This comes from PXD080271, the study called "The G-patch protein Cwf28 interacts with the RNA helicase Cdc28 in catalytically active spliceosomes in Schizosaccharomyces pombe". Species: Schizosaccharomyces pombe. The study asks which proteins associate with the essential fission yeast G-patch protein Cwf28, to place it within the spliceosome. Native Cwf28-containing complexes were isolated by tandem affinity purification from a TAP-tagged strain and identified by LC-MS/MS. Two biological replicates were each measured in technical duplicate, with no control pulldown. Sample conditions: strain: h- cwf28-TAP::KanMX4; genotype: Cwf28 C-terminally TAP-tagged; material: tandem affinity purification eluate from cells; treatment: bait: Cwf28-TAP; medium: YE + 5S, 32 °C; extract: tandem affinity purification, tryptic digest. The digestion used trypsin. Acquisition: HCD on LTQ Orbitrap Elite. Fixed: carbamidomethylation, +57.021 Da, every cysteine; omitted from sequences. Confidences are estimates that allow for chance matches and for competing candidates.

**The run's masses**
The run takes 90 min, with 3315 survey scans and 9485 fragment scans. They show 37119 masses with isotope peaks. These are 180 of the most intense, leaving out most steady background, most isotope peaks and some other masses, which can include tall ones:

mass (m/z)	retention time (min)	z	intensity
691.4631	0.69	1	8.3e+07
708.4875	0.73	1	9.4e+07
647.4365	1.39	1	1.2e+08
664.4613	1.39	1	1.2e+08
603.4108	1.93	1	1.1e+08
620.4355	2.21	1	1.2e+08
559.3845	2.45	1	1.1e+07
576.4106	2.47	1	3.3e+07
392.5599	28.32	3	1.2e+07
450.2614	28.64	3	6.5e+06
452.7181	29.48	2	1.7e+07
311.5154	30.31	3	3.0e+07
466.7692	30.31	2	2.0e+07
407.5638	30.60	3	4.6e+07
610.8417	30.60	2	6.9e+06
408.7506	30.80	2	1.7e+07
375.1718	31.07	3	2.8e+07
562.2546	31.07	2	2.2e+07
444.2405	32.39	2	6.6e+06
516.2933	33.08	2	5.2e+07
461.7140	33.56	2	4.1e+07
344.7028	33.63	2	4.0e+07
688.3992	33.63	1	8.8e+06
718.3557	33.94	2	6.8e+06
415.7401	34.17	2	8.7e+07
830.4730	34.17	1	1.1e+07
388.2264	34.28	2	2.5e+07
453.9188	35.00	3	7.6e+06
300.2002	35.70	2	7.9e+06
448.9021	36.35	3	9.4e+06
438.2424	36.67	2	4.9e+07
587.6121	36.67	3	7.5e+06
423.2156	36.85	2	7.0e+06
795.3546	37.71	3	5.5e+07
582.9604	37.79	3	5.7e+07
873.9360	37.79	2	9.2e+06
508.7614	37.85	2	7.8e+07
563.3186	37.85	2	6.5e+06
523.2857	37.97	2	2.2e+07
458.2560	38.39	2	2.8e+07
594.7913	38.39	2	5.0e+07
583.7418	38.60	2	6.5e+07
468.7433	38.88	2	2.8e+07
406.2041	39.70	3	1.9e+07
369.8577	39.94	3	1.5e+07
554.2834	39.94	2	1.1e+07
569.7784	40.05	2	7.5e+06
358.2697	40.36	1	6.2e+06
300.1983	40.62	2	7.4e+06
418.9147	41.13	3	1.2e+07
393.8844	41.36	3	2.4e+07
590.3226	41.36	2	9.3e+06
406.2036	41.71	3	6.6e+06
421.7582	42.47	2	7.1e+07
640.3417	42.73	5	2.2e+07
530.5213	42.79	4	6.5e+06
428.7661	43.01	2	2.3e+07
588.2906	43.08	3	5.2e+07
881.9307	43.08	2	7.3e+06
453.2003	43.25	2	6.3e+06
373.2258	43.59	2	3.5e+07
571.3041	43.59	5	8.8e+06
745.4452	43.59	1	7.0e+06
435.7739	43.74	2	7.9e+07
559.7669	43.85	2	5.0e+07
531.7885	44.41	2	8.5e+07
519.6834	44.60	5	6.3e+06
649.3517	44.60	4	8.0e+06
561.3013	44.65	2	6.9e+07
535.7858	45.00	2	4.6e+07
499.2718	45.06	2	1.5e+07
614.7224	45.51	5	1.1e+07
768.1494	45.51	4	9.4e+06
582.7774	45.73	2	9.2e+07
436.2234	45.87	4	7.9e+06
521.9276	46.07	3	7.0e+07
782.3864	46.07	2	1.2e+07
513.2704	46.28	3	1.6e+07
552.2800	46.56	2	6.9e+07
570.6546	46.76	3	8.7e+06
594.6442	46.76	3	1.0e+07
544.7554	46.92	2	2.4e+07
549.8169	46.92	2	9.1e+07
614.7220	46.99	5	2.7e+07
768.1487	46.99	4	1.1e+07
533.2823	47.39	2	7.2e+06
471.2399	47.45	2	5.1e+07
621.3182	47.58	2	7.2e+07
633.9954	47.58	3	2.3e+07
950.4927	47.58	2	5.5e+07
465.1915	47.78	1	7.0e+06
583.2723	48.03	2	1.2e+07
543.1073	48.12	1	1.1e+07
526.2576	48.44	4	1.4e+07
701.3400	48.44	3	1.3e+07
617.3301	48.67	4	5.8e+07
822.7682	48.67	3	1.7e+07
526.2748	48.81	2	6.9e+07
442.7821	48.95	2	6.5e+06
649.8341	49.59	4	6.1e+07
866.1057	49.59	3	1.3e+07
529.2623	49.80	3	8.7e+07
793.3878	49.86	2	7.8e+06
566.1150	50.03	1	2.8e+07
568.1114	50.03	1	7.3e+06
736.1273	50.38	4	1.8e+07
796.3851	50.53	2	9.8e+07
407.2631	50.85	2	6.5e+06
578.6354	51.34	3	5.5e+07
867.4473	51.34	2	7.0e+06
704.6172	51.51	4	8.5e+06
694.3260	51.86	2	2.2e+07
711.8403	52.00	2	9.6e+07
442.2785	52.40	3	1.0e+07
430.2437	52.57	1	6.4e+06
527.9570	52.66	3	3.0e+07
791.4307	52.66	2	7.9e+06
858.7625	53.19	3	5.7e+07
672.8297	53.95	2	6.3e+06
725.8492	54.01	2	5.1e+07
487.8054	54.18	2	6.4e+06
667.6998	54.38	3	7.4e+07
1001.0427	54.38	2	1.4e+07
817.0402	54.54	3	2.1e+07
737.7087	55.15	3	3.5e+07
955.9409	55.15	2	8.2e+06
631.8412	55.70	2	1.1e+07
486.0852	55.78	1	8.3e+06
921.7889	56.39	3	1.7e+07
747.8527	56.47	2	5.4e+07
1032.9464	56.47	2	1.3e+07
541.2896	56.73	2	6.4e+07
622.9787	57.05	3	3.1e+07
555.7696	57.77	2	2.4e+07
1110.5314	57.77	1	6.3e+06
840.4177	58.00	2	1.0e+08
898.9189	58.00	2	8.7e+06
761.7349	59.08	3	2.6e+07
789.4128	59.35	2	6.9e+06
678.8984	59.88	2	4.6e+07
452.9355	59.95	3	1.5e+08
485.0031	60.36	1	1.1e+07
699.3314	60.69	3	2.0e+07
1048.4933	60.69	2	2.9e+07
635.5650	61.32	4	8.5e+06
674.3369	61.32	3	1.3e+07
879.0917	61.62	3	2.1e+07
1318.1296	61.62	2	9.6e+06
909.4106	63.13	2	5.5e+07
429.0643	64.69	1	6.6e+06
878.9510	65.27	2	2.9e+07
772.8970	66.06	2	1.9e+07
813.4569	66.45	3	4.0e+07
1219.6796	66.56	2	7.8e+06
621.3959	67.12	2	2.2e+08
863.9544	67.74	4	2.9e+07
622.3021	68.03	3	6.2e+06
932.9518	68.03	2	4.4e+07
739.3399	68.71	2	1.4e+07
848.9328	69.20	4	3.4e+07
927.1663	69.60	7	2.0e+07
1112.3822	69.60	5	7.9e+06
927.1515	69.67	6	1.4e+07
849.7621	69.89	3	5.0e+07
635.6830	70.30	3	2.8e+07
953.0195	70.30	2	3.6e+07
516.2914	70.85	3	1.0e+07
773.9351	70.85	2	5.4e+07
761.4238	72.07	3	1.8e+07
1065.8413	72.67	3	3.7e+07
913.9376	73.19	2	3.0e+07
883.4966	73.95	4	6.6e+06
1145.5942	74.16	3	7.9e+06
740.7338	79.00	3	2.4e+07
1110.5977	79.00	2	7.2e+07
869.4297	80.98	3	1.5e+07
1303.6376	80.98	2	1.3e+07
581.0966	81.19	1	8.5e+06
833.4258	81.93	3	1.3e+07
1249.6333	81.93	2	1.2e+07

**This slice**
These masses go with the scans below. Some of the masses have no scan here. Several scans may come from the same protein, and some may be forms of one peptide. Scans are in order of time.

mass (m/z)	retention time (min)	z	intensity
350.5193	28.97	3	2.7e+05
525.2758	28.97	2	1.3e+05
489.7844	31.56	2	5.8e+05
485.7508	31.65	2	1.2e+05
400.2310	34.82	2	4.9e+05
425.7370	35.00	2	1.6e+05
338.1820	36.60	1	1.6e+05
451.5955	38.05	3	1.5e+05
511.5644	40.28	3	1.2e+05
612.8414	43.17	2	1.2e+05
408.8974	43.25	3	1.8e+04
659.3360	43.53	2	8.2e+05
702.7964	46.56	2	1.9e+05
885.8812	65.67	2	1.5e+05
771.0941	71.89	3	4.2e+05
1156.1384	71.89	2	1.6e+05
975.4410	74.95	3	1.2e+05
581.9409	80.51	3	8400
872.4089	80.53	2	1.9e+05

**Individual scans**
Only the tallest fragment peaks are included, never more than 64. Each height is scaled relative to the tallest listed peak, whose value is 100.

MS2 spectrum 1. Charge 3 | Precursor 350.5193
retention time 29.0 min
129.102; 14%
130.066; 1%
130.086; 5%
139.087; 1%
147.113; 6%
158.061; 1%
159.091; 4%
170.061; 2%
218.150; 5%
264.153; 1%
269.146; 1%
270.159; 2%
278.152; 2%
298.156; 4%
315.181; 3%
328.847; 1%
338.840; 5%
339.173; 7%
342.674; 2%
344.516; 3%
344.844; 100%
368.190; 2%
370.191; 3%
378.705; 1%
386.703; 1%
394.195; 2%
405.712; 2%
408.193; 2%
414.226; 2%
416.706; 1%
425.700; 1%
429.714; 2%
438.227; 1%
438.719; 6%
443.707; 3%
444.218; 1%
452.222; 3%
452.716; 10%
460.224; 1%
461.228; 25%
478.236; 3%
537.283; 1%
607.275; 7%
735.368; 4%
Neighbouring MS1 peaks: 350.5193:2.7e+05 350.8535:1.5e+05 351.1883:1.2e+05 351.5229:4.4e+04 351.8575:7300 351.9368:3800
Possible peptides:
#1 KWKEEMAK (0.99)
From: Pre-mRNA-splicing factor cwf4 (cwf4, P87312)
Fragment annotation:
129.102; 14% [y(1)-H2O]
130.066; 1% [n/a]
130.086; 5% [y(1)-NH3]
139.087; 1% [n/a]
147.113; 6% [y(1)]
158.061; 1% [n/a]
159.091; 4% [W immonium]
170.061; 2% [n/a]
218.150; 5% [y(2)]
264.153; 1% [n/a]
269.146; 1% [n/a]
270.159; 2% [n/a]
278.152; 2% [b(4)-NH3²⁺]
298.156; 4% [b(2)-NH3]
315.181; 3% [b(2)]
328.847; 1% [n/a]
338.840; 5% [n/a]
339.173; 7% [n/a]
342.674; 2% [b(5)-NH3²⁺]
344.516; 3% [precursor-H2O³⁺]
344.844; 100% [precursor-NH3³⁺]
368.190; 2% [y(6)²⁺]
370.191; 3% [n/a]
378.705; 1% [n/a]
386.703; 1% [n/a]
394.195; 2% [n/a]
405.712; 2% [n/a]
408.193; 2% [b(6)-NH3²⁺]
414.226; 2% [n/a]
416.706; 1% [b(6)²⁺]
425.700; 1% [n/a]
429.714; 2% [n/a]
438.227; 1% [n/a]
438.719; 6% [n/a]
443.707; 3% [b(7)-NH3²⁺]
444.218; 1% [n/a]
452.222; 3% [b(7)²⁺]
452.716; 10% [y(7)-NH3²⁺]
460.224; 1% [y(4)-H2O]
461.228; 25% [y(7)²⁺]
478.236; 3% [y(4)]
537.283; 1% [n/a]
607.275; 7% [y(5)]
735.368; 4% [y(6)]

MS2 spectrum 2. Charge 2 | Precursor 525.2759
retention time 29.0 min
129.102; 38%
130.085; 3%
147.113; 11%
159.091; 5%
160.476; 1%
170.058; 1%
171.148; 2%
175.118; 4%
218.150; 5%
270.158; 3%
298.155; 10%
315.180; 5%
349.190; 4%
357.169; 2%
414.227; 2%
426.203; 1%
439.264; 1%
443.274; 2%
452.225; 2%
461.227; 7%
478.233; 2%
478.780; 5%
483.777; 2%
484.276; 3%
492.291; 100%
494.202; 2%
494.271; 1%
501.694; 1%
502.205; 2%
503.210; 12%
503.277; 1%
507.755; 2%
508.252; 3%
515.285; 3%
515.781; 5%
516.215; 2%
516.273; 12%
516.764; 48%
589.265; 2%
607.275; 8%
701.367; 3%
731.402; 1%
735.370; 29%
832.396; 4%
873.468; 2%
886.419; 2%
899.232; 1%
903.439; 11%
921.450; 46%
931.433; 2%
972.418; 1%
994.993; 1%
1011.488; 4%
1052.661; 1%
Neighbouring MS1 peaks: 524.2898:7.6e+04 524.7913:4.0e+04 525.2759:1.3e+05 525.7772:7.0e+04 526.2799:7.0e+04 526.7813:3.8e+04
Same neutral mass as scan 1, at another charge and at about the same time. Recurring here: that scan's b(2), b(7)²⁺, y(1), y(2), y(4), y(5), y(6) and y(7)²⁺.
Possible peptides:
#1 KWKEEMAK (0.99)
From: Pre-mRNA-splicing factor cwf4 (cwf4, P87312)
Fragment annotation:
129.102; 38% [y(1)-H2O]
130.085; 3% [y(1)-NH3]
147.113; 11% [y(1)]
159.091; 5% [W immonium]
160.476; 1% [n/a]
170.058; 1% [n/a]
171.148; 2% [n/a]
175.118; 4% [n/a]
218.150; 5% [y(2)]
270.158; 3% [n/a]
298.155; 10% [b(2)-NH3]
315.180; 5% [b(2)]
349.190; 4% [y(3)]
357.169; 2% [n/a]
414.227; 2% [n/a]
426.203; 1% [n/a]
439.264; 1% [n/a]
443.274; 2% [b(3)]
452.225; 2% [b(7)²⁺]
461.227; 7% [y(7)²⁺]
478.233; 2% [y(4)]
478.780; 5% [n/a]
483.777; 2% [n/a]
484.276; 3% [n/a]
492.291; 100% [n/a]
494.202; 2% [n/a]
494.271; 1% [n/a]
501.694; 1% [n/a]
502.205; 2% [n/a]
503.210; 12% [n/a]
503.277; 1% [n/a]
507.755; 2% [n/a]
508.252; 3% [n/a]
515.285; 3% [n/a]
515.781; 5% [n/a]
516.215; 2% [n/a]
516.273; 12% [precursor-H2O²⁺]
516.764; 48% [precursor-NH3²⁺]
589.265; 2% [y(5)-H2O]
607.275; 8% [y(5)]
701.367; 3% [b(5)]
731.402; 1% [n/a]
735.370; 29% [y(6)]
832.396; 4% [b(6)]
873.468; 2% [n/a]
886.419; 2% [b(7)-NH3]
899.232; 1% [n/a]
903.439; 11% [b(7)]
921.450; 46% [y(7)]
931.433; 2% [n/a]
972.418; 1% [n/a]
994.993; 1% [n/a]
1011.488; 4% [n/a]
1052.661; 1% [n/a]

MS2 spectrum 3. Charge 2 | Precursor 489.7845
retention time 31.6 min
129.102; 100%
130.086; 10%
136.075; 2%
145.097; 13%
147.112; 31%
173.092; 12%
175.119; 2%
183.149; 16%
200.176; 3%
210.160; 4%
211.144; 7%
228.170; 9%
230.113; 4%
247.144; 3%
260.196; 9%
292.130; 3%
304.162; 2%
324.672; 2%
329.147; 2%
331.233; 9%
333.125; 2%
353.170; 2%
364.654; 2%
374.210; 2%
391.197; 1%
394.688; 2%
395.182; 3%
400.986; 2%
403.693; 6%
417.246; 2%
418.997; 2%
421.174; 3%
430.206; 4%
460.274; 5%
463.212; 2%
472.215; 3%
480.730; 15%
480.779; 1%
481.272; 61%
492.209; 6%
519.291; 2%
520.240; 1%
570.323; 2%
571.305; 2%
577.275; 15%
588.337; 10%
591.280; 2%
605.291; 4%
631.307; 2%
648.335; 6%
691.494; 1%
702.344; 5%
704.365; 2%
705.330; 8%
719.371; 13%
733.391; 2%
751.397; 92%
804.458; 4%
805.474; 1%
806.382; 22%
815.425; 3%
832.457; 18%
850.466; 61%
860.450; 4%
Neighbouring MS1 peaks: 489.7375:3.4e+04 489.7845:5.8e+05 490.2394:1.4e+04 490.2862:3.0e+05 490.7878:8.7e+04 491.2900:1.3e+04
Possible peptides:
#1 KVYQEALK (0.99)
From: Pre-mRNA-splicing factor cwf4 (cwf4, P87312)
Fragment annotation:
129.102; 100% [y(1)-H2O]
130.086; 10% [y(1)-NH3]
136.075; 2% [Y immonium]
145.097; 13% [n/a]
147.112; 31% [y(1)]
173.092; 12% [n/a]
175.119; 2% [n/a]
183.149; 16% [n/a]
200.176; 3% [a(2)]
210.160; 4% [b(2)-H2O]
211.144; 7% [b(2)-NH3]
228.170; 9% [b(2)]
230.113; 4% [n/a]
247.144; 3% [n/a]
260.196; 9% [y(2)]
292.130; 3% [int(YQ)]
304.162; 2% [n/a]
324.672; 2% [b(5)²⁺]
329.147; 2% [int(QEA)]
331.233; 9% [y(3)]
333.125; 2% [n/a]
353.170; 2% [n/a]
364.654; 2% [n/a]
374.210; 2% [b(3)-NH3]
391.197; 1% [int(VYQ)]
394.688; 2% [n/a]
395.182; 3% [n/a]
400.986; 2% [n/a]
403.693; 6% [n/a]
417.246; 2% [n/a]
418.997; 2% [n/a]
421.174; 3% [int(YQE)]
430.206; 4% [n/a]
460.274; 5% [y(4)]
463.212; 2% [n/a]
472.215; 3% [n/a]
480.730; 15% [n/a]
480.779; 1% [precursor-H2O²⁺]
481.272; 61% [precursor-NH3²⁺]
492.209; 6% [int(YQEA)]
519.291; 2% [b(4)]
520.240; 1% [int(VYQE)]
570.323; 2% [y(5)-H2O]
571.305; 2% [y(5)-NH3]
577.275; 15% [n/a]
588.337; 10% [y(5)]
591.280; 2% [n/a]
605.291; 4% [n/a]
631.307; 2% [b(5)-NH3]
648.335; 6% [b(5)]
691.494; 1% [n/a]
702.344; 5% [b(6)-NH3]
704.365; 2% [n/a]
705.330; 8% [n/a]
719.371; 13% [b(6)]
733.391; 2% [y(6)-H2O]
751.397; 92% [y(6)]
804.458; 4% [a(7)]
805.474; 1% [n/a]
806.382; 22% [n/a]
815.425; 3% [b(7)-NH3]
832.457; 18% [b(7)]
850.466; 61% [y(7)]
860.450; 4% [n/a]
Apparently also in the isolation window: TATQCLER (2+), giving 173.092 b(2), 175.119 y(1), 304.162 y(2), 417.246 y(3), 577.275 y(4), 705.330 y(5), 806.382 y(6)

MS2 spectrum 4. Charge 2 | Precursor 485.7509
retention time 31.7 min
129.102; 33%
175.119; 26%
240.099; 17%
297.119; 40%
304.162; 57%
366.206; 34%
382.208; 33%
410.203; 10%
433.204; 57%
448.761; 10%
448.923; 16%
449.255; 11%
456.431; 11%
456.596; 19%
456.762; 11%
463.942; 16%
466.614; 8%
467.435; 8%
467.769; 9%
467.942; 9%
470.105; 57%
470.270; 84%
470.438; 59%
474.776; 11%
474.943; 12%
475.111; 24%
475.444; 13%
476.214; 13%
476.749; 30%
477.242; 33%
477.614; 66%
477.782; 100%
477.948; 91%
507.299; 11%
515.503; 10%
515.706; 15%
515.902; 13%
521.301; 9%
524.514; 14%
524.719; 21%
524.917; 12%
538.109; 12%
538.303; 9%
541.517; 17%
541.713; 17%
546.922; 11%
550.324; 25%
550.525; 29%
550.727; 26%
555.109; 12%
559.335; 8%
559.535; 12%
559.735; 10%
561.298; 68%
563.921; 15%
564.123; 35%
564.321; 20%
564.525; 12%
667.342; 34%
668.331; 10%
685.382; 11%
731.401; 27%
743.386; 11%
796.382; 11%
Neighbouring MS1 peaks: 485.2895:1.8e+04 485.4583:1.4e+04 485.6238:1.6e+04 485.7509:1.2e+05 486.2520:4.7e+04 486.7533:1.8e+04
Possible peptides:
#1 (-17.03)-QQGLKEER (0.99)
From: Pre-mRNA-splicing factor cwf4 (cwf4, P87312)
Fragment annotation:
129.102; 33% [n/a]
175.119; 26% [y(1)]
240.099; 17% [b(2)]
297.119; 40% [b(3)]
304.162; 57% [y(2)]
366.206; 34% [y(6)²⁺]
382.208; 33% [a(4)]
410.203; 10% [b(4)]
433.204; 57% [y(3)]
448.761; 10% [n/a]
448.923; 16% [n/a]
449.255; 11% [n/a]
456.431; 11% [n/a]
456.596; 19% [n/a]
456.762; 11% [n/a]
463.942; 16% [n/a]
466.614; 8% [n/a]
467.435; 8% [n/a]
467.769; 9% [n/a]
467.942; 9% [n/a]
470.105; 57% [n/a]
470.270; 84% [n/a]
470.438; 59% [n/a]
474.776; 11% [n/a]
474.943; 12% [n/a]
475.111; 24% [n/a]
475.444; 13% [n/a]
476.214; 13% [n/a]
476.749; 30% [precursor-H2O²⁺]
477.242; 33% [precursor-NH3²⁺]
477.614; 66% [n/a]
477.782; 100% [n/a]
477.948; 91% [n/a]
507.299; 11% [n/a]
515.503; 10% [n/a]
515.706; 15% [n/a]
515.902; 13% [n/a]
521.301; 9% [n/a]
524.514; 14% [n/a]
524.719; 21% [n/a]
524.917; 12% [n/a]
538.109; 12% [n/a]
538.303; 9% [b(5)]
541.517; 17% [n/a]
541.713; 17% [n/a]
546.922; 11% [n/a]
550.324; 25% [n/a]
550.525; 29% [n/a]
550.727; 26% [n/a]
555.109; 12% [n/a]
559.335; 8% [n/a]
559.535; 12% [n/a]
559.735; 10% [n/a]
561.298; 68% [y(4)]
563.921; 15% [n/a]
564.123; 35% [n/a]
564.321; 20% [n/a]
564.525; 12% [n/a]
667.342; 34% [b(6)]
668.331; 10% [n/a]
685.382; 11% [n/a]
731.401; 27% [y(6)]
743.386; 11% [n/a]
796.382; 11% [b(7)]

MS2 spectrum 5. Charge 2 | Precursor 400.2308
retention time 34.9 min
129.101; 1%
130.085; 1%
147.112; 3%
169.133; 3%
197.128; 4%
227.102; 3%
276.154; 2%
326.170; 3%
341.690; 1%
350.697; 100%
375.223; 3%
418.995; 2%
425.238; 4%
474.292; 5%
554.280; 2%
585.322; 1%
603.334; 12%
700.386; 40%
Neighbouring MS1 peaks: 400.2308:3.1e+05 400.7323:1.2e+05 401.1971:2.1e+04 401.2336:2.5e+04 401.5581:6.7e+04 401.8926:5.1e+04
Possible peptides:
#1 VPEVVEK (0.99)
From: Pre-mRNA-splicing factor cwf4 (cwf4, P87312)
Fragment annotation:
129.101; 1% [y(1)-H2O]
130.085; 1% [y(1)-NH3]
147.112; 3% [y(1)]
169.133; 3% [a(2)]
197.128; 4% [b(2)]
227.102; 3% [int(PE)]
276.154; 2% [y(2)]
326.170; 3% [b(3)]
341.690; 1% [y(6)-H2O²⁺]
350.697; 100% [y(6)²⁺]
375.223; 3% [y(3)]
418.995; 2% [n/a]
425.238; 4% [b(4)]
474.292; 5% [y(4)]
554.280; 2% [int(PEVVE)]
585.322; 1% [y(5)-H2O]
603.334; 12% [y(5)]
700.386; 40% [y(6)]

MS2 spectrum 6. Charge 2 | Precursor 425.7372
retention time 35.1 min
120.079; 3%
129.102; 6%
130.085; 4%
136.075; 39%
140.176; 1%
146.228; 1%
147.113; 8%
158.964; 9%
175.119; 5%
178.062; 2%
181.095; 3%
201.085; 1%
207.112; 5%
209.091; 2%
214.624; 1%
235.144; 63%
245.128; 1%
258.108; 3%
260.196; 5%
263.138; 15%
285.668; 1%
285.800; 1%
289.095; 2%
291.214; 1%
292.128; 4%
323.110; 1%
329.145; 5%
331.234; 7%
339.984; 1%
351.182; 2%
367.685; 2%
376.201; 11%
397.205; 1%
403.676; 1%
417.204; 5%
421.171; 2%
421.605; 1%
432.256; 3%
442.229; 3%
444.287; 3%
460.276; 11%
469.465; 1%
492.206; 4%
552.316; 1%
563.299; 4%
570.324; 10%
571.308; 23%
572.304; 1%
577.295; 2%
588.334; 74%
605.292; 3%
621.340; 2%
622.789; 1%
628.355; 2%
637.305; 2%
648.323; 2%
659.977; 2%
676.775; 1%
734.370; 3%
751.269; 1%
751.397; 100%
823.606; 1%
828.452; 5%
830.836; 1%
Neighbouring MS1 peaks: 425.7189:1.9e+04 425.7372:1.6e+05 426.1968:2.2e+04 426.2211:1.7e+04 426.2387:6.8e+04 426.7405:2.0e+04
Compared with scan 3, the neutral mass is about 128.09 Da lighter. Recurring here: that scan's y(1), y(2), y(3), y(4), y(5) and y(6).
Possible peptides:
#1 VYQEALK (0.99)
From: Pre-mRNA-splicing factor cwf4 (cwf4, P87312)
Fragment annotation:
120.079; 3% [n/a]
129.102; 6% [y(1)-H2O]
130.085; 4% [y(1)-NH3]
136.075; 39% [Y immonium]
140.176; 1% [n/a]
146.228; 1% [n/a]
147.113; 8% [y(1)]
158.964; 9% [n/a]
175.119; 5% [n/a]
178.062; 2% [n/a]
181.095; 3% [n/a]
201.085; 1% [int(EA)]
207.112; 5% [n/a]
209.091; 2% [n/a]
214.624; 1% [n/a]
235.144; 63% [a(2)]
245.128; 1% [b(2)-H2O]
258.108; 3% [int(QE)]
260.196; 5% [y(2)]
263.138; 15% [b(2)]
285.668; 1% [y(5)-H2O²⁺]
285.800; 1% [n/a]
289.095; 2% [n/a]
291.214; 1% [n/a]
292.128; 4% [int(YQ)]
323.110; 1% [n/a]
329.145; 5% [int(QEA)]
331.234; 7% [y(3)]
339.984; 1% [n/a]
351.182; 2% [n/a]
367.685; 2% [y(6)-NH3²⁺]
376.201; 11% [y(6)²⁺]
397.205; 1% [n/a]
403.676; 1% [n/a]
417.204; 5% [n/a]
421.171; 2% [int(YQE)]
421.605; 1% [n/a]
432.256; 3% [n/a]
442.229; 3% [int(QEAL)]
444.287; 3% [n/a]
460.276; 11% [y(4)]
469.465; 1% [n/a]
492.206; 4% [int(YQEA)]
552.316; 1% [n/a]
563.299; 4% [n/a]
570.324; 10% [y(5)-H2O]
571.308; 23% [y(5)-NH3]
572.304; 1% [n/a]
577.295; 2% [n/a]
588.334; 74% [y(5)]
605.292; 3% [n/a]
621.340; 2% [n/a]
622.789; 1% [n/a]
628.355; 2% [n/a]
637.305; 2% [n/a]
648.323; 2% [n/a]
659.977; 2% [n/a]
676.775; 1% [n/a]
734.370; 3% [y(6)-NH3]
751.269; 1% [n/a]
751.397; 100% [y(6)]
823.606; 1% [n/a]
828.452; 5% [n/a]
830.836; 1% [n/a]

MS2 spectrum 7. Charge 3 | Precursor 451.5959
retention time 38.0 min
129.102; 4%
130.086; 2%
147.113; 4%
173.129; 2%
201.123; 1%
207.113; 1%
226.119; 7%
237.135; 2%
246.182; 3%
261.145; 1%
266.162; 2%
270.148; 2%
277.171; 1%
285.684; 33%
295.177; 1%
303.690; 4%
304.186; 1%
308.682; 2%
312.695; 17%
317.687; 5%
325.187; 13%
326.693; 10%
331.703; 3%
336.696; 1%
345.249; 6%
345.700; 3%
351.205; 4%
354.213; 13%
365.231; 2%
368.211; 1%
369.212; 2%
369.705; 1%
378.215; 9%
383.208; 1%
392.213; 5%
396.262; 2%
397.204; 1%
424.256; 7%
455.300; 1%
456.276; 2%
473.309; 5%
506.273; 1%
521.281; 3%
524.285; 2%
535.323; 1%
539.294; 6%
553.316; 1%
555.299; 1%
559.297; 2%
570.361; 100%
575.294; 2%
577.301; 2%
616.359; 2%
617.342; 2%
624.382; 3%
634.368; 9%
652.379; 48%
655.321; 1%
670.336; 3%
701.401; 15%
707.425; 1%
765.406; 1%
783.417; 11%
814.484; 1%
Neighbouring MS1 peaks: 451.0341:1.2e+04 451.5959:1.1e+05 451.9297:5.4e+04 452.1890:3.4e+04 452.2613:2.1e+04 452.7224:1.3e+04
Possible peptides:
#1 KHVSSLMPQVVK (0.99)
From: Pre-mRNA-splicing factor cwf4 (cwf4, P87312)
Fragment annotation:
129.102; 4% [y(1)-H2O]
130.086; 2% [y(1)-NH3]
147.113; 4% [y(1)]
173.129; 2% [y(3)²⁺]
201.123; 1% [int(SL)]
207.113; 1% [n/a]
226.119; 7% [int(PQ)]
237.135; 2% [int(HV)]
246.182; 3% [y(2)]
261.145; 1% [b(5)-H2O²⁺]
266.162; 2% [b(2)]
270.148; 2% [b(5)²⁺]
277.171; 1% [y(5)-NH3²⁺]
285.684; 33% [y(5)²⁺]
295.177; 1% [n/a]
303.690; 4% [n/a]
304.186; 1% [n/a]
308.682; 2% [n/a]
312.695; 17% [n/a]
317.687; 5% [b(6)-H2O²⁺]
325.187; 13% [int(PQV)]
326.693; 10% [b(6)²⁺]
331.703; 3% [n/a]
336.696; 1% [n/a]
345.249; 6% [y(3)]
345.700; 3% [n/a]
351.205; 4% [y(6)²⁺]
354.213; 13% [n/a]
365.231; 2% [b(3)]
368.211; 1% [n/a]
369.212; 2% [n/a]
369.705; 1% [n/a]
378.215; 9% [n/a]
383.208; 1% [b(7)-H2O²⁺]
392.213; 5% [b(7)²⁺]
396.262; 2% [n/a]
397.204; 1% [n/a]
424.256; 7% [int(PQVV)]
455.300; 1% [y(4)-H2O]
456.276; 2% [n/a]
473.309; 5% [y(4)]
506.273; 1% [n/a]
521.281; 3% [b(5)-H2O]
524.285; 2% [n/a]
535.323; 1% [n/a]
539.294; 6% [b(5)]
553.316; 1% [n/a]
555.299; 1% [n/a]
559.297; 2% [n/a]
570.361; 100% [y(5)]
575.294; 2% [n/a]
577.301; 2% [n/a]
616.359; 2% [n/a]
617.342; 2% [n/a]
624.382; 3% [a(6)]
634.368; 9% [b(6)-H2O]
652.379; 48% [b(6)]
655.321; 1% [n/a]
670.336; 3% [n/a]
701.401; 15% [y(6)]
707.425; 1% [n/a]
765.406; 1% [b(7)-H2O]
783.417; 11% [b(7)]
814.484; 1% [y(7)]

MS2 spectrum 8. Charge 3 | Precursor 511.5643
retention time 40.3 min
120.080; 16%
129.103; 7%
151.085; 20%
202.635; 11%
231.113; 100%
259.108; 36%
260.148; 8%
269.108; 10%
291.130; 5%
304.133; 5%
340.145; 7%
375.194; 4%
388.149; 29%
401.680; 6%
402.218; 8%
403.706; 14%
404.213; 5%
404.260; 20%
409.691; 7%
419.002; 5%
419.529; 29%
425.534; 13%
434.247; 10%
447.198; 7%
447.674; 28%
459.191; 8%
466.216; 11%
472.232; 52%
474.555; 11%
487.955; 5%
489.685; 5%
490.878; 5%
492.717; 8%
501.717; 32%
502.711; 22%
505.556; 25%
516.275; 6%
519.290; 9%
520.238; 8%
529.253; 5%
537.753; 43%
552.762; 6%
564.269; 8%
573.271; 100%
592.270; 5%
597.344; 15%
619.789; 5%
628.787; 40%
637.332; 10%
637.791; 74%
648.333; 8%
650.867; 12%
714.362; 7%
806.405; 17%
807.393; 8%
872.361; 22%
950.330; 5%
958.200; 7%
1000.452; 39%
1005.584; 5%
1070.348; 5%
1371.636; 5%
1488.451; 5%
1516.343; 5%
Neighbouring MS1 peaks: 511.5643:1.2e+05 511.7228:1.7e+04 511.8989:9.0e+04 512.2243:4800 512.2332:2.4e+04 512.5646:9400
Possible peptides:
#1 (-17.03)-QFEAMHGTEDTRK (0.99)
From: Pre-mRNA-splicing factor cwf4 (cwf4, P87312)
Fragment annotation:
120.080; 16% [F immonium]
129.103; 7% [y(1)-H2O]
151.085; 20% [n/a]
202.635; 11% [y(3)²⁺]
231.113; 100% [a(2)]
259.108; 36% [b(2)]
260.148; 8% [y(4)²⁺]
269.108; 10% [int(MH)]
291.130; 5% [n/a]
304.133; 5% [n/a]
340.145; 7% [int(AMH)]
375.194; 4% [y(6)²⁺]
388.149; 29% [b(3)]
401.680; 6% [n/a]
402.218; 8% [n/a]
403.706; 14% [y(7)²⁺]
404.213; 5% [n/a]
404.260; 20% [y(3)]
409.691; 7% [n/a]
419.002; 5% [n/a]
419.529; 29% [n/a]
425.534; 13% [y(11)³⁺]
434.247; 10% [n/a]
447.198; 7% [n/a]
447.674; 28% [n/a]
459.191; 8% [b(4)]
466.216; 11% [n/a]
472.232; 52% [y(8)²⁺]
474.555; 11% [y(12)³⁺]
487.955; 5% [n/a]
489.685; 5% [n/a]
490.878; 5% [n/a]
492.717; 8% [n/a]
501.717; 32% [n/a]
502.711; 22% [n/a]
505.556; 25% [precursor-H2O³⁺]
516.275; 6% [n/a]
519.290; 9% [y(4)]
520.238; 8% [n/a]
529.253; 5% [n/a]
537.753; 43% [y(9)²⁺]
552.762; 6% [n/a]
564.269; 8% [y(10)-H2O²⁺]
573.271; 100% [y(10)²⁺]
592.270; 5% [n/a]
597.344; 15% [n/a]
619.789; 5% [n/a]
628.787; 40% [y(11)-H2O²⁺]
637.332; 10% [n/a]
637.791; 74% [y(11)²⁺]
648.333; 8% [y(5)]
650.867; 12% [n/a]
714.362; 7% [n/a]
806.405; 17% [y(7)]
807.393; 8% [n/a]
872.361; 22% [n/a]
950.330; 5% [n/a]
958.200; 7% [n/a]
1000.452; 39% [n/a]
1005.584; 5% [n/a]
1070.348; 5% [n/a]
1371.636; 5% [n/a]
1488.451; 5% [n/a]
1516.343; 5% [n/a]

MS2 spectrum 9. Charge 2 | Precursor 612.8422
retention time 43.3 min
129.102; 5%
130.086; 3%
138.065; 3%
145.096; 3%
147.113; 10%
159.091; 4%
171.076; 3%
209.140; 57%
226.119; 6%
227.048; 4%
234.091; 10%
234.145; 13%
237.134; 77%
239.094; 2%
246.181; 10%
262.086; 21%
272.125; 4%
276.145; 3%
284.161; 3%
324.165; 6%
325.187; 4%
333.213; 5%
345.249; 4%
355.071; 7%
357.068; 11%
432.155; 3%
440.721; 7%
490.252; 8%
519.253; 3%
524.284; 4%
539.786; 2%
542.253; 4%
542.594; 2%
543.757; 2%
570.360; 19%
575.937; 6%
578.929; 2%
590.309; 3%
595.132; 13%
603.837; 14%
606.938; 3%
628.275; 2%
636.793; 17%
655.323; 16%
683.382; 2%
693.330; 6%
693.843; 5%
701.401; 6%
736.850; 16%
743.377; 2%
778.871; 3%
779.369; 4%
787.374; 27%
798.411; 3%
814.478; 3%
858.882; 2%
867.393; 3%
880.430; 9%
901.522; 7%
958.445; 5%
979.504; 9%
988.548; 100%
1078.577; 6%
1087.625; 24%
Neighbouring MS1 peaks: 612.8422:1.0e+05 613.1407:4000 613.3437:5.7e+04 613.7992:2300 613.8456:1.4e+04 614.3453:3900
Relative to scan 7, the neutral mass is about 128.10 Da lighter. The peaks in common include that scan's y(1), y(2), y(3), y(5), y(6) and y(7). Shifted by that mass: that scan's b(3) to 237.134 (b(2) here), b(6) to 524.284 (b(5) here), b(7) to 655.323 (b(6) here).
Possible peptides:
#1 HVSSLMPQVVK (0.99)
From: Pre-mRNA-splicing factor cwf4 (cwf4, P87312)
Fragment annotation:
129.102; 5% [y(1)-H2O]
130.086; 3% [y(1)-NH3]
138.065; 3% [n/a]
145.096; 3% [n/a]
147.113; 10% [y(1)]
159.091; 4% [n/a]
171.076; 3% [n/a]
209.140; 57% [a(2)]
226.119; 6% [int(PQ)]
227.048; 4% [n/a]
234.091; 10% [n/a]
234.145; 13% [n/a]
237.134; 77% [b(2)]
239.094; 2% [n/a]
246.181; 10% [y(2)]
262.086; 21% [n/a]
272.125; 4% [n/a]
276.145; 3% [n/a]
284.161; 3% [n/a]
324.165; 6% [b(3)]
325.187; 4% [int(PQV)]
333.213; 5% [n/a]
345.249; 4% [y(3)]
355.071; 7% [n/a]
357.068; 11% [n/a]
432.155; 3% [n/a]
440.721; 7% [b(8)²⁺]
490.252; 8% [b(9)²⁺]
519.253; 3% [n/a]
524.284; 4% [b(5)]
539.786; 2% [b(10)²⁺]
542.253; 4% [n/a]
542.594; 2% [n/a]
543.757; 2% [n/a]
570.360; 19% [y(5)]
575.937; 6% [n/a]
578.929; 2% [n/a]
590.309; 3% [n/a]
595.132; 13% [n/a]
603.837; 14% [precursor-H2O²⁺]
606.938; 3% [n/a]
628.275; 2% [n/a]
636.793; 17% [n/a]
655.323; 16% [b(6)]
683.382; 2% [n/a]
693.330; 6% [n/a]
693.843; 5% [n/a]
701.401; 6% [y(6)]
736.850; 16% [n/a]
743.377; 2% [n/a]
778.871; 3% [n/a]
779.369; 4% [n/a]
787.374; 27% [n/a]
798.411; 3% [n/a]
814.478; 3% [y(7)]
858.882; 2% [n/a]
867.393; 3% [n/a]
880.430; 9% [b(8)]
901.522; 7% [y(8)]
958.445; 5% [n/a]
979.504; 9% [b(9)]
988.548; 100% [y(9)]
1078.577; 6% [b(10)]
1087.625; 24% [y(10)]

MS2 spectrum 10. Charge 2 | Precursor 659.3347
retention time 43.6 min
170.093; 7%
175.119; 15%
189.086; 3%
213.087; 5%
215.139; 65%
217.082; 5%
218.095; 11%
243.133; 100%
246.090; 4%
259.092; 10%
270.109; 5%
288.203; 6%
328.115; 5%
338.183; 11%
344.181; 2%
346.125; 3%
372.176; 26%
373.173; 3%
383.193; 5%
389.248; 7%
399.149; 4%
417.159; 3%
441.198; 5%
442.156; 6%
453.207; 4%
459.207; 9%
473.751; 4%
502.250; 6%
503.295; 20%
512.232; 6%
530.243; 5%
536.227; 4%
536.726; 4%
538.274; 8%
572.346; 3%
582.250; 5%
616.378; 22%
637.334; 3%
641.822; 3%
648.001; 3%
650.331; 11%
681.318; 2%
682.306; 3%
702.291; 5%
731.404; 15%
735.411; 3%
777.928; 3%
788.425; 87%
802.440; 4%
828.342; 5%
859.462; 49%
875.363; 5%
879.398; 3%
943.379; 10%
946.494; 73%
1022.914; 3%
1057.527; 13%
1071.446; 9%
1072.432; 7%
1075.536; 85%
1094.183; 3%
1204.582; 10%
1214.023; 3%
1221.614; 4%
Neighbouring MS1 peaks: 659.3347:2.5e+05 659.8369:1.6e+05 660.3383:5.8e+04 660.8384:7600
Possible peptides:
#1 LEESAGDINTIR (0.99)
From: Pre-mRNA-splicing factor cwf4 (cwf4, P87312)
Fragment annotation:
170.093; 7% [n/a]
175.119; 15% [y(1)]
189.086; 3% [int(ES-CO)]
213.087; 5% [n/a]
215.139; 65% [a(2)]
217.082; 5% [int(ES)]
218.095; 11% [n/a]
243.133; 100% [b(2)]
246.090; 4% [n/a]
259.092; 10% [int(EE)]
270.109; 5% [n/a]
288.203; 6% [y(2)]
328.115; 5% [int(EES-H2O)]
338.183; 11% [n/a]
344.181; 2% [a(3)]
346.125; 3% [int(EES)]
372.176; 26% [b(3)]
373.173; 3% [n/a]
383.193; 5% [n/a]
389.248; 7% [y(3)]
399.149; 4% [n/a]
417.159; 3% [int(EESA)]
441.198; 5% [b(4)-H2O]
442.156; 6% [n/a]
453.207; 4% [n/a]
459.207; 9% [b(4)]
473.751; 4% [y(9)²⁺]
502.250; 6% [a(5)]
503.295; 20% [y(4)]
512.232; 6% [b(5)-H2O]
530.243; 5% [b(5)]
536.227; 4% [n/a]
536.726; 4% [n/a]
538.274; 8% [y(10)²⁺]
572.346; 3% [n/a]
582.250; 5% [n/a]
616.378; 22% [y(5)]
637.334; 3% [n/a]
641.822; 3% [n/a]
648.001; 3% [n/a]
650.331; 11% [precursor-H2O²⁺]
681.318; 2% [n/a]
682.306; 3% [n/a]
702.291; 5% [b(7)]
731.404; 15% [y(6)]
735.411; 3% [n/a]
777.928; 3% [n/a]
788.425; 87% [y(7)]
802.440; 4% [n/a]
828.342; 5% [n/a]
859.462; 49% [y(8)]
875.363; 5% [n/a]
879.398; 3% [n/a]
943.379; 10% [n/a]
946.494; 73% [y(9)]
1022.914; 3% [n/a]
1057.527; 13% [y(10)-H2O]
1071.446; 9% [n/a]
1072.432; 7% [n/a]
1075.536; 85% [y(10)]
1094.183; 3% [n/a]
1204.582; 10% [y(11)]
1214.023; 3% [n/a]
1221.614; 4% [n/a]

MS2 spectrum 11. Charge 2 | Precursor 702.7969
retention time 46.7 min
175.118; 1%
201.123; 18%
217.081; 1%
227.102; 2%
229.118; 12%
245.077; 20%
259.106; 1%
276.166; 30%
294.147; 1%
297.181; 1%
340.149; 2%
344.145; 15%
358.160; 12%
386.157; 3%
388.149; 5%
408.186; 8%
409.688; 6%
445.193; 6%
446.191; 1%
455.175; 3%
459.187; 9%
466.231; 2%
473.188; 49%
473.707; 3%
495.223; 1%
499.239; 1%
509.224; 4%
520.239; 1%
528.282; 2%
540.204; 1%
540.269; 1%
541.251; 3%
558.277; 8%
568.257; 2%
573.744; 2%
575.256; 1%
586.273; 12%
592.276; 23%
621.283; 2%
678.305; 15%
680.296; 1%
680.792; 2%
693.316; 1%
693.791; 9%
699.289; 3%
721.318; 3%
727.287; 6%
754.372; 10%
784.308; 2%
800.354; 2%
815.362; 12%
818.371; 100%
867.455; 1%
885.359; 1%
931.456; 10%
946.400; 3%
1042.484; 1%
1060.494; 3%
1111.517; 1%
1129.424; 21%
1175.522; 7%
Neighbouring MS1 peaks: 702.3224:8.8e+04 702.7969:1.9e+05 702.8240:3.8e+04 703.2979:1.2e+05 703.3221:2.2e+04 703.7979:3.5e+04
Against scan 8, this peptide measures about 128.09 Da lighter. Recurring here: that scan's b(2), b(3) and b(4). Shifted by that mass, divided by the ion's charge: that scan's y(3) to 276.166 (y(2) here), y(5) to 520.239 (y(4) here), y(7) to 678.305 (y(6) here), y(8)²⁺ to 408.186 (y(7)²⁺ here), y(9)²⁺ to 473.707 (y(8)²⁺ here).
Possible peptides:
#1 (-17.03)-QFEAMHGTEDTR (0.99)
From: Pre-mRNA-splicing factor cwf4 (cwf4, P87312)
Fragment annotation:
175.118; 1% [y(1)]
201.123; 18% [n/a]
217.081; 1% [n/a]
227.102; 2% [n/a]
229.118; 12% [n/a]
245.077; 20% [n/a]
259.106; 1% [b(2)]
276.166; 30% [y(2)]
294.147; 1% [n/a]
297.181; 1% [n/a]
340.149; 2% [n/a]
344.145; 15% [n/a]
358.160; 12% [n/a]
386.157; 3% [n/a]
388.149; 5% [b(3)]
408.186; 8% [y(7)²⁺]
409.688; 6% [n/a]
445.193; 6% [n/a]
446.191; 1% [n/a]
455.175; 3% [n/a]
459.187; 9% [b(4)]
466.231; 2% [n/a]
473.188; 49% [n/a]
473.707; 3% [y(8)²⁺]
495.223; 1% [n/a]
499.239; 1% [n/a]
509.224; 4% [y(9)²⁺]
520.239; 1% [y(4)]
528.282; 2% [n/a]
540.204; 1% [n/a]
540.269; 1% [n/a]
541.251; 3% [n/a]
558.277; 8% [n/a]
568.257; 2% [n/a]
573.744; 2% [y(10)²⁺]
575.256; 1% [n/a]
586.273; 12% [n/a]
592.276; 23% [n/a]
621.283; 2% [y(5)]
678.305; 15% [y(6)]
680.296; 1% [n/a]
680.792; 2% [n/a]
693.316; 1% [n/a]
693.791; 9% [precursor-H2O²⁺]
699.289; 3% [a(6)]
721.318; 3% [n/a]
727.287; 6% [b(6)]
754.372; 10% [n/a]
784.308; 2% [b(7)]
800.354; 2% [n/a]
815.362; 12% [y(7)]
818.371; 100% [n/a]
867.455; 1% [n/a]
885.359; 1% [b(8)]
931.456; 10% [n/a]
946.400; 3% [y(8)]
1042.484; 1% [n/a]
1060.494; 3% [n/a]
1111.517; 1% [n/a]
1129.424; 21% [b(10)]
1175.522; 7% [n/a]
Apparently also in the isolation window: DIDELPEPSNM(+15.99)K (2+), giving 229.118 b(2), 294.147 y(2), 344.145 b(3), 473.188 b(4), 495.223 y(4), 586.273 b(5), 592.276 y(5), 721.318 y(6), 818.371 y(7), 931.456 y(8), 1060.494 y(9), 1175.522 y(10)

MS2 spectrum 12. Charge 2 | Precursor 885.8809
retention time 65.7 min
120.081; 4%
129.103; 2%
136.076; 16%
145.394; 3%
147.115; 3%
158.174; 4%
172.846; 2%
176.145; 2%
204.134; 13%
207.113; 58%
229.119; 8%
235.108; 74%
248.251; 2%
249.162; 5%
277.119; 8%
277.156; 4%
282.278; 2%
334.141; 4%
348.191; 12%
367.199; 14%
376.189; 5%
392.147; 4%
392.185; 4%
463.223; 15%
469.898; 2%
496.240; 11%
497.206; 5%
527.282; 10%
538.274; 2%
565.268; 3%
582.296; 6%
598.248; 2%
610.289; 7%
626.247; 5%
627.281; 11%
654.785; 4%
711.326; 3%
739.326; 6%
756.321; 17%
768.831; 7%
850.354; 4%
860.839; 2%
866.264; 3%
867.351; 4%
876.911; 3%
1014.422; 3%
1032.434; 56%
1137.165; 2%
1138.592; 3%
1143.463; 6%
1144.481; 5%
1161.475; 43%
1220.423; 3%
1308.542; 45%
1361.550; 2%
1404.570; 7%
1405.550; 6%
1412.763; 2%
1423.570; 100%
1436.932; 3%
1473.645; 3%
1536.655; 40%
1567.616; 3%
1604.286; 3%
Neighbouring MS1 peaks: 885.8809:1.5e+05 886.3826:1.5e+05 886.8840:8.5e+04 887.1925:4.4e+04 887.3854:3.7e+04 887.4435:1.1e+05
Possible peptides:
#1 AYIDFEFEEMEYGK (0.99)
From: Pre-mRNA-splicing factor cwf4 (cwf4, P87312)
Fragment annotation:
120.081; 4% [F immonium]
129.103; 2% [y(1)-H2O]
136.076; 16% [Y immonium]
145.394; 3% [n/a]
147.115; 3% [y(1)]
158.174; 4% [n/a]
172.846; 2% [n/a]
176.145; 2% [n/a]
204.134; 13% [y(2)]
207.113; 58% [a(2)]
229.119; 8% [int(ID)]
235.108; 74% [b(2)]
248.251; 2% [n/a]
249.162; 5% [int(YI-CO)]
277.119; 8% [int(FE)]
277.156; 4% [int(YI)]
282.278; 2% [n/a]
334.141; 4% [n/a]
348.191; 12% [b(3)]
367.199; 14% [y(3)]
376.189; 5% [int(IDF)]
392.147; 4% [int(DFE)]
392.185; 4% [int(YID)]
463.223; 15% [b(4)]
469.898; 2% [n/a]
496.240; 11% [y(4)]
497.206; 5% [n/a]
527.282; 10% [n/a]
538.274; 2% [n/a]
565.268; 3% [n/a]
582.296; 6% [a(5)]
598.248; 2% [n/a]
610.289; 7% [b(5)]
626.247; 5% [n/a]
627.281; 11% [y(5)]
654.785; 4% [n/a]
711.326; 3% [n/a]
739.326; 6% [b(6)]
756.321; 17% [y(6)]
768.831; 7% [y(12)²⁺]
850.354; 4% [y(13)²⁺]
860.839; 2% [n/a]
866.264; 3% [n/a]
867.351; 4% [y(7)-H2O]
876.911; 3% [n/a]
1014.422; 3% [y(8)-H2O]
1032.434; 56% [y(8)]
1137.165; 2% [n/a]
1138.592; 3% [n/a]
1143.463; 6% [y(9)-H2O]
1144.481; 5% [b(9)]
1161.475; 43% [y(9)]
1220.423; 3% [n/a]
1308.542; 45% [y(10)]
1361.550; 2% [n/a]
1404.570; 7% [b(11)]
1405.550; 6% [y(11)-H2O]
1412.763; 2% [n/a]
1423.570; 100% [y(11)]
1436.932; 3% [n/a]
1473.645; 3% [n/a]
1536.655; 40% [y(12)]
1567.616; 3% [b(12)]
1604.286; 3% [n/a]

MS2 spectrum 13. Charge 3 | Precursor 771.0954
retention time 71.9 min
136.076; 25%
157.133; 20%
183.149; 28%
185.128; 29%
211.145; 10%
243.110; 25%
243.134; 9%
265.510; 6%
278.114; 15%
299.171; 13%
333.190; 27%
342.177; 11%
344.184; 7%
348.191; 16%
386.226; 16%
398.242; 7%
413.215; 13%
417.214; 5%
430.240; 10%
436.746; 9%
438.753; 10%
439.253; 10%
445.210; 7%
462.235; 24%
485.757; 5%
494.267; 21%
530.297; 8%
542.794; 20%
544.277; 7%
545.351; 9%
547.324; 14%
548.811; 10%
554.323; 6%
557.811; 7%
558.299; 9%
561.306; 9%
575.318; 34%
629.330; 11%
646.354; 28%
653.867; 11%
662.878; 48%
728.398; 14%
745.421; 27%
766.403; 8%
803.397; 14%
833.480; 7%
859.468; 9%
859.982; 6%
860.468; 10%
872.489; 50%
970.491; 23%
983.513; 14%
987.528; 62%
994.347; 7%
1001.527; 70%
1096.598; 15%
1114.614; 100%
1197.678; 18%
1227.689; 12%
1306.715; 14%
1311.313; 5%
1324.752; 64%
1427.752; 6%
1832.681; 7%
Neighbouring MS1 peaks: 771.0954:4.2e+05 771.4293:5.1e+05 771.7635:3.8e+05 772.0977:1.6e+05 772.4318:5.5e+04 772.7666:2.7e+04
Possible peptides:
#1 ALYNLAVNQPILETPELVWK (0.99)
From: Pre-mRNA-splicing factor cwf4 (cwf4, P87312)
Fragment annotation:
136.076; 25% [Y immonium]
157.133; 20% [a(2)]
183.149; 28% [int(PI-CO)]
185.128; 29% [b(2)]
211.145; 10% [int(PI)]
243.110; 25% [int(NQ)]
243.134; 9% [int(LE)]
265.510; 6% [n/a]
278.114; 15% [int(YN)]
299.171; 13% [int(NLA)]
333.190; 27% [y(2)]
342.177; 11% [int(VNQ)]
344.184; 7% [int(LET)]
348.191; 16% [b(3)]
386.226; 16% [y(6)²⁺]
398.242; 7% [int(NLAV)]
413.215; 13% [int(AVNQ)]
417.214; 5% [n/a]
430.240; 10% [n/a]
436.746; 9% [y(7)²⁺]
438.753; 10% [n/a]
439.253; 10% [int(PELV)]
445.210; 7% [b(4)-NH3]
462.235; 24% [b(4)]
485.757; 5% [n/a]
494.267; 21% [n/a]
530.297; 8% [n/a]
542.794; 20% [n/a]
544.277; 7% [n/a]
545.351; 9% [y(4)]
547.324; 14% [a(5)]
548.811; 10% [y(9)-H2O²⁺]
554.323; 6% [n/a]
557.811; 7% [y(9)²⁺]
558.299; 9% [b(5)-NH3]
561.306; 9% [n/a]
575.318; 34% [b(5)]
629.330; 11% [b(6)-NH3]
646.354; 28% [b(6)]
653.867; 11% [y(11)-H2O²⁺]
662.878; 48% [y(11)²⁺]
728.398; 14% [b(7)-NH3]
745.421; 27% [b(7)]
766.403; 8% [n/a]
803.397; 14% [n/a]
833.480; 7% [n/a]
859.468; 9% [b(8)]
859.982; 6% [y(15)-H2O²⁺]
860.468; 10% [y(15)-NH3²⁺]
872.489; 50% [y(7)]
970.491; 23% [b(9)-NH3]
983.513; 14% [y(8)-H2O]
987.528; 62% [b(9)]
994.347; 7% [n/a]
1001.527; 70% [y(8)]
1096.598; 15% [y(9)-H2O]
1114.614; 100% [y(9)]
1197.678; 18% [n/a]
1227.689; 12% [y(10)]
1306.715; 14% [n/a]
1311.313; 5% [n/a]
1324.752; 64% [y(11)]
1427.752; 6% [n/a]
1832.681; 7% [n/a]

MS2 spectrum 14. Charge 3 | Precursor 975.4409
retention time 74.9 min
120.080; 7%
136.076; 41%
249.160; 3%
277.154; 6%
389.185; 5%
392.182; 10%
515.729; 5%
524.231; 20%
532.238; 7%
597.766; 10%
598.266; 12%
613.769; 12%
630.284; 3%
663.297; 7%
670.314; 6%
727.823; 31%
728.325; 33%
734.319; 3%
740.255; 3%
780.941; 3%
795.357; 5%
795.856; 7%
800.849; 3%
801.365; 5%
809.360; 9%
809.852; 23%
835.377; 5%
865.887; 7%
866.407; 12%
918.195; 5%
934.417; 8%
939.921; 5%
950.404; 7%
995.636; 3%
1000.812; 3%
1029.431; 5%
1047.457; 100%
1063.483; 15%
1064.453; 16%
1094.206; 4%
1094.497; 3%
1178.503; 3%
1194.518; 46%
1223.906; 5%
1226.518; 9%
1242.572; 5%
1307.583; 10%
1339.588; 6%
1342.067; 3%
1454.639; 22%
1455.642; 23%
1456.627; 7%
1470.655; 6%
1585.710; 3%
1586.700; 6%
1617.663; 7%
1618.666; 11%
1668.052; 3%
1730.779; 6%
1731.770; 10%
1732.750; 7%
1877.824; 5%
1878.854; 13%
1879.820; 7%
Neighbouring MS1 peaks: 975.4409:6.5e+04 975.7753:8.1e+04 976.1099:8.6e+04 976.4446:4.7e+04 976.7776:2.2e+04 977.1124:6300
Possible peptides:
#1 RLEDGSFEEYLDYLFPDTATDQGDK (0.98)
From: Pre-mRNA-splicing factor cwf4 (cwf4, P87312)
Fragment annotation:
120.080; 7% [F immonium]
136.076; 41% [Y immonium]
249.160; 3% [int(YL-CO)]
277.154; 6% [int(YL)]
389.185; 5% [n/a]
392.182; 10% [int(YLD)]
515.729; 5% [y(10)-NH3²⁺]
524.231; 20% [y(10)²⁺]
532.238; 7% [b(9)²⁺]
597.766; 10% [y(11)²⁺]
598.266; 12% [y(11)²⁺ iso1]
613.769; 12% [b(10)²⁺]
630.284; 3% [n/a]
663.297; 7% [y(6)]
670.314; 6% [b(11)²⁺]
727.823; 31% [b(12)²⁺]
728.325; 33% [b(12)²⁺ iso1]
734.319; 3% [y(7)]
740.255; 3% [n/a]
780.941; 3% [n/a]
795.357; 5% [n/a]
795.856; 7% [n/a]
800.849; 3% [b(13)-NH3²⁺]
801.365; 5% [n/a]
809.360; 9% [b(13)²⁺]
809.852; 23% [n/a]
835.377; 5% [y(8)]
865.887; 7% [b(14)²⁺]
866.407; 12% [n/a]
918.195; 5% [n/a]
934.417; 8% [b(8)]
939.921; 5% [n/a]
950.404; 7% [y(9)]
995.636; 3% [n/a]
1000.812; 3% [n/a]
1029.431; 5% [y(10)-H2O]
1047.457; 100% [y(10)]
1063.483; 15% [b(9)]
1064.453; 16% [n/a]
1094.206; 4% [n/a]
1094.497; 3% [n/a]
1178.503; 3% [n/a]
1194.518; 46% [y(11)]
1223.906; 5% [n/a]
1226.518; 9% [b(10)]
1242.572; 5% [n/a]
1307.583; 10% [n/a]
1339.588; 6% [n/a]
1342.067; 3% [n/a]
1454.639; 22% [b(12)]
1455.642; 23% [b(12) iso1]
1456.627; 7% [n/a]
1470.655; 6% [y(13)]
1585.710; 3% [y(14)]
1586.700; 6% [y(14) iso1]
1617.663; 7% [n/a]
1618.666; 11% [n/a]
1668.052; 3% [n/a]
1730.779; 6% [b(14)]
1731.770; 10% [b(14) iso1]
1732.750; 7% [n/a]
1877.824; 5% [b(15)]
1878.854; 13% [n/a]
1879.820; 7% [n/a]

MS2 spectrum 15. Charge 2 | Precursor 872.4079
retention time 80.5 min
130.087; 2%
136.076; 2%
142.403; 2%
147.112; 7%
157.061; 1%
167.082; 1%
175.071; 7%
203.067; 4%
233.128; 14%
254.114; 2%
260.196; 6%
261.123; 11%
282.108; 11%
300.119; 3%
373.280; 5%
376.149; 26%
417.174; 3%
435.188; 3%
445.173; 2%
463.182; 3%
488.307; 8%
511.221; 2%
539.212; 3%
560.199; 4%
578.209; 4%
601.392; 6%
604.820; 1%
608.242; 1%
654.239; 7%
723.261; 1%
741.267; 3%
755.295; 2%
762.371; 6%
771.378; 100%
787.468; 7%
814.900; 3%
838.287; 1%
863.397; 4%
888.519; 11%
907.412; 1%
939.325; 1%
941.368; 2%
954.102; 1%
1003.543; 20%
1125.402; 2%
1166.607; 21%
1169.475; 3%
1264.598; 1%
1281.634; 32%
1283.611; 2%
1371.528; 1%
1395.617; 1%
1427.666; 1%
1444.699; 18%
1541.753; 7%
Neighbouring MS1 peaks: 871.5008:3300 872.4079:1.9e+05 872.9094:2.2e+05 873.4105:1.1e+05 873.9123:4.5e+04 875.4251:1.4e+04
Possible peptides:
#1 DSPYDYDTWLDLLK (0.99)
From: Pre-mRNA-splicing factor cwf4 (cwf4, P87312)
Fragment annotation:
130.087; 2% [y(1)-NH3]
136.076; 2% [Y immonium]
142.403; 2% [n/a]
147.112; 7% [y(1)]
157.061; 1% [n/a]
167.082; 1% [n/a]
175.071; 7% [a(2)]
203.067; 4% [b(2)]
233.128; 14% [int(PY-CO)]
254.114; 2% [n/a]
260.196; 6% [y(2)]
261.123; 11% [int(PY)]
282.108; 11% [b(3)-H2O]
300.119; 3% [b(3)]
373.280; 5% [y(3)]
376.149; 26% [int(PYD)]
417.174; 3% [n/a]
435.188; 3% [a(4)]
445.173; 2% [b(4)-H2O]
463.182; 3% [b(4)]
488.307; 8% [y(4)]
511.221; 2% [n/a]
539.212; 3% [int(PYDY)]
560.199; 4% [b(5)-H2O]
578.209; 4% [b(5)]
601.392; 6% [y(5)]
604.820; 1% [n/a]
608.242; 1% [n/a]
654.239; 7% [int(PYDYD)]
723.261; 1% [b(6)-H2O]
741.267; 3% [b(6)]
755.295; 2% [n/a]
762.371; 6% [y(12)-H2O²⁺]
771.378; 100% [y(12)²⁺]
787.468; 7% [y(6)]
814.900; 3% [y(13)²⁺]
838.287; 1% [b(7)-H2O]
863.397; 4% [precursor-H2O²⁺]
888.519; 11% [y(7)]
907.412; 1% [n/a]
939.325; 1% [n/a]
941.368; 2% [n/a]
954.102; 1% [n/a]
1003.543; 20% [y(8)]
1125.402; 2% [n/a]
1166.607; 21% [y(9)]
1169.475; 3% [n/a]
1264.598; 1% [y(10)-NH3]
1281.634; 32% [y(10)]
1283.611; 2% [n/a]
1371.528; 1% [b(11)]
1395.617; 1% [n/a]
1427.666; 1% [y(11)-NH3]
1444.699; 18% [y(11)]
1541.753; 7% [y(12)]

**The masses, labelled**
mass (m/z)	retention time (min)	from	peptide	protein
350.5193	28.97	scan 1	KWKEEMAK	cwf4
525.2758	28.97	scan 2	KWKEEMAK	cwf4
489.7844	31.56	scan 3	KVYQEALK	cwf4
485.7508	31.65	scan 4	(-17.03)-QQGLKEER	cwf4
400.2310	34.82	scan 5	VPEVVEK	cwf4
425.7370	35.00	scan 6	VYQEALK	cwf4
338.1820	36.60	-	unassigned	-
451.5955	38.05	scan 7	KHVSSLMPQVVK	cwf4
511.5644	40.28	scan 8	(-17.03)-QFEAMHGTEDTRK	cwf4
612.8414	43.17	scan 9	HVSSLMPQVVK	cwf4
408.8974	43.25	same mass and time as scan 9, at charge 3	HVSSLMPQVVK	cwf4
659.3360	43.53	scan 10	LEESAGDINTIR	cwf4
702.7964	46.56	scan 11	(-17.03)-QFEAMHGTEDTR	cwf4
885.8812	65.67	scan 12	AYIDFEFEEMEYGK	cwf4
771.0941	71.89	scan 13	ALYNLAVNQPILETPELVWK	cwf4
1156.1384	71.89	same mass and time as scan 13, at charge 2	ALYNLAVNQPILETPELVWK	cwf4
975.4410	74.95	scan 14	RLEDGSFEEYLDYLFPDTATDQGDK	cwf4
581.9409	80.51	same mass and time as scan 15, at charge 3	DSPYDYDTWLDLLK	cwf4
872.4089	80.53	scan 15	DSPYDYDTWLDLLK	cwf4

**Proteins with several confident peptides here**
- Scans 1, 2, 3, 4, 5, 6, 7, 8, 9, 10, 11, 12, 13, 14 and 15: 14 peptides of Pre-mRNA-splicing factor cwf4 (cwf4, P87312). These scans cover residues 314-339, 349-355, 384-391, 489-522, 585-592, 601-624, 628-652 and 662-669 of its 674 residues.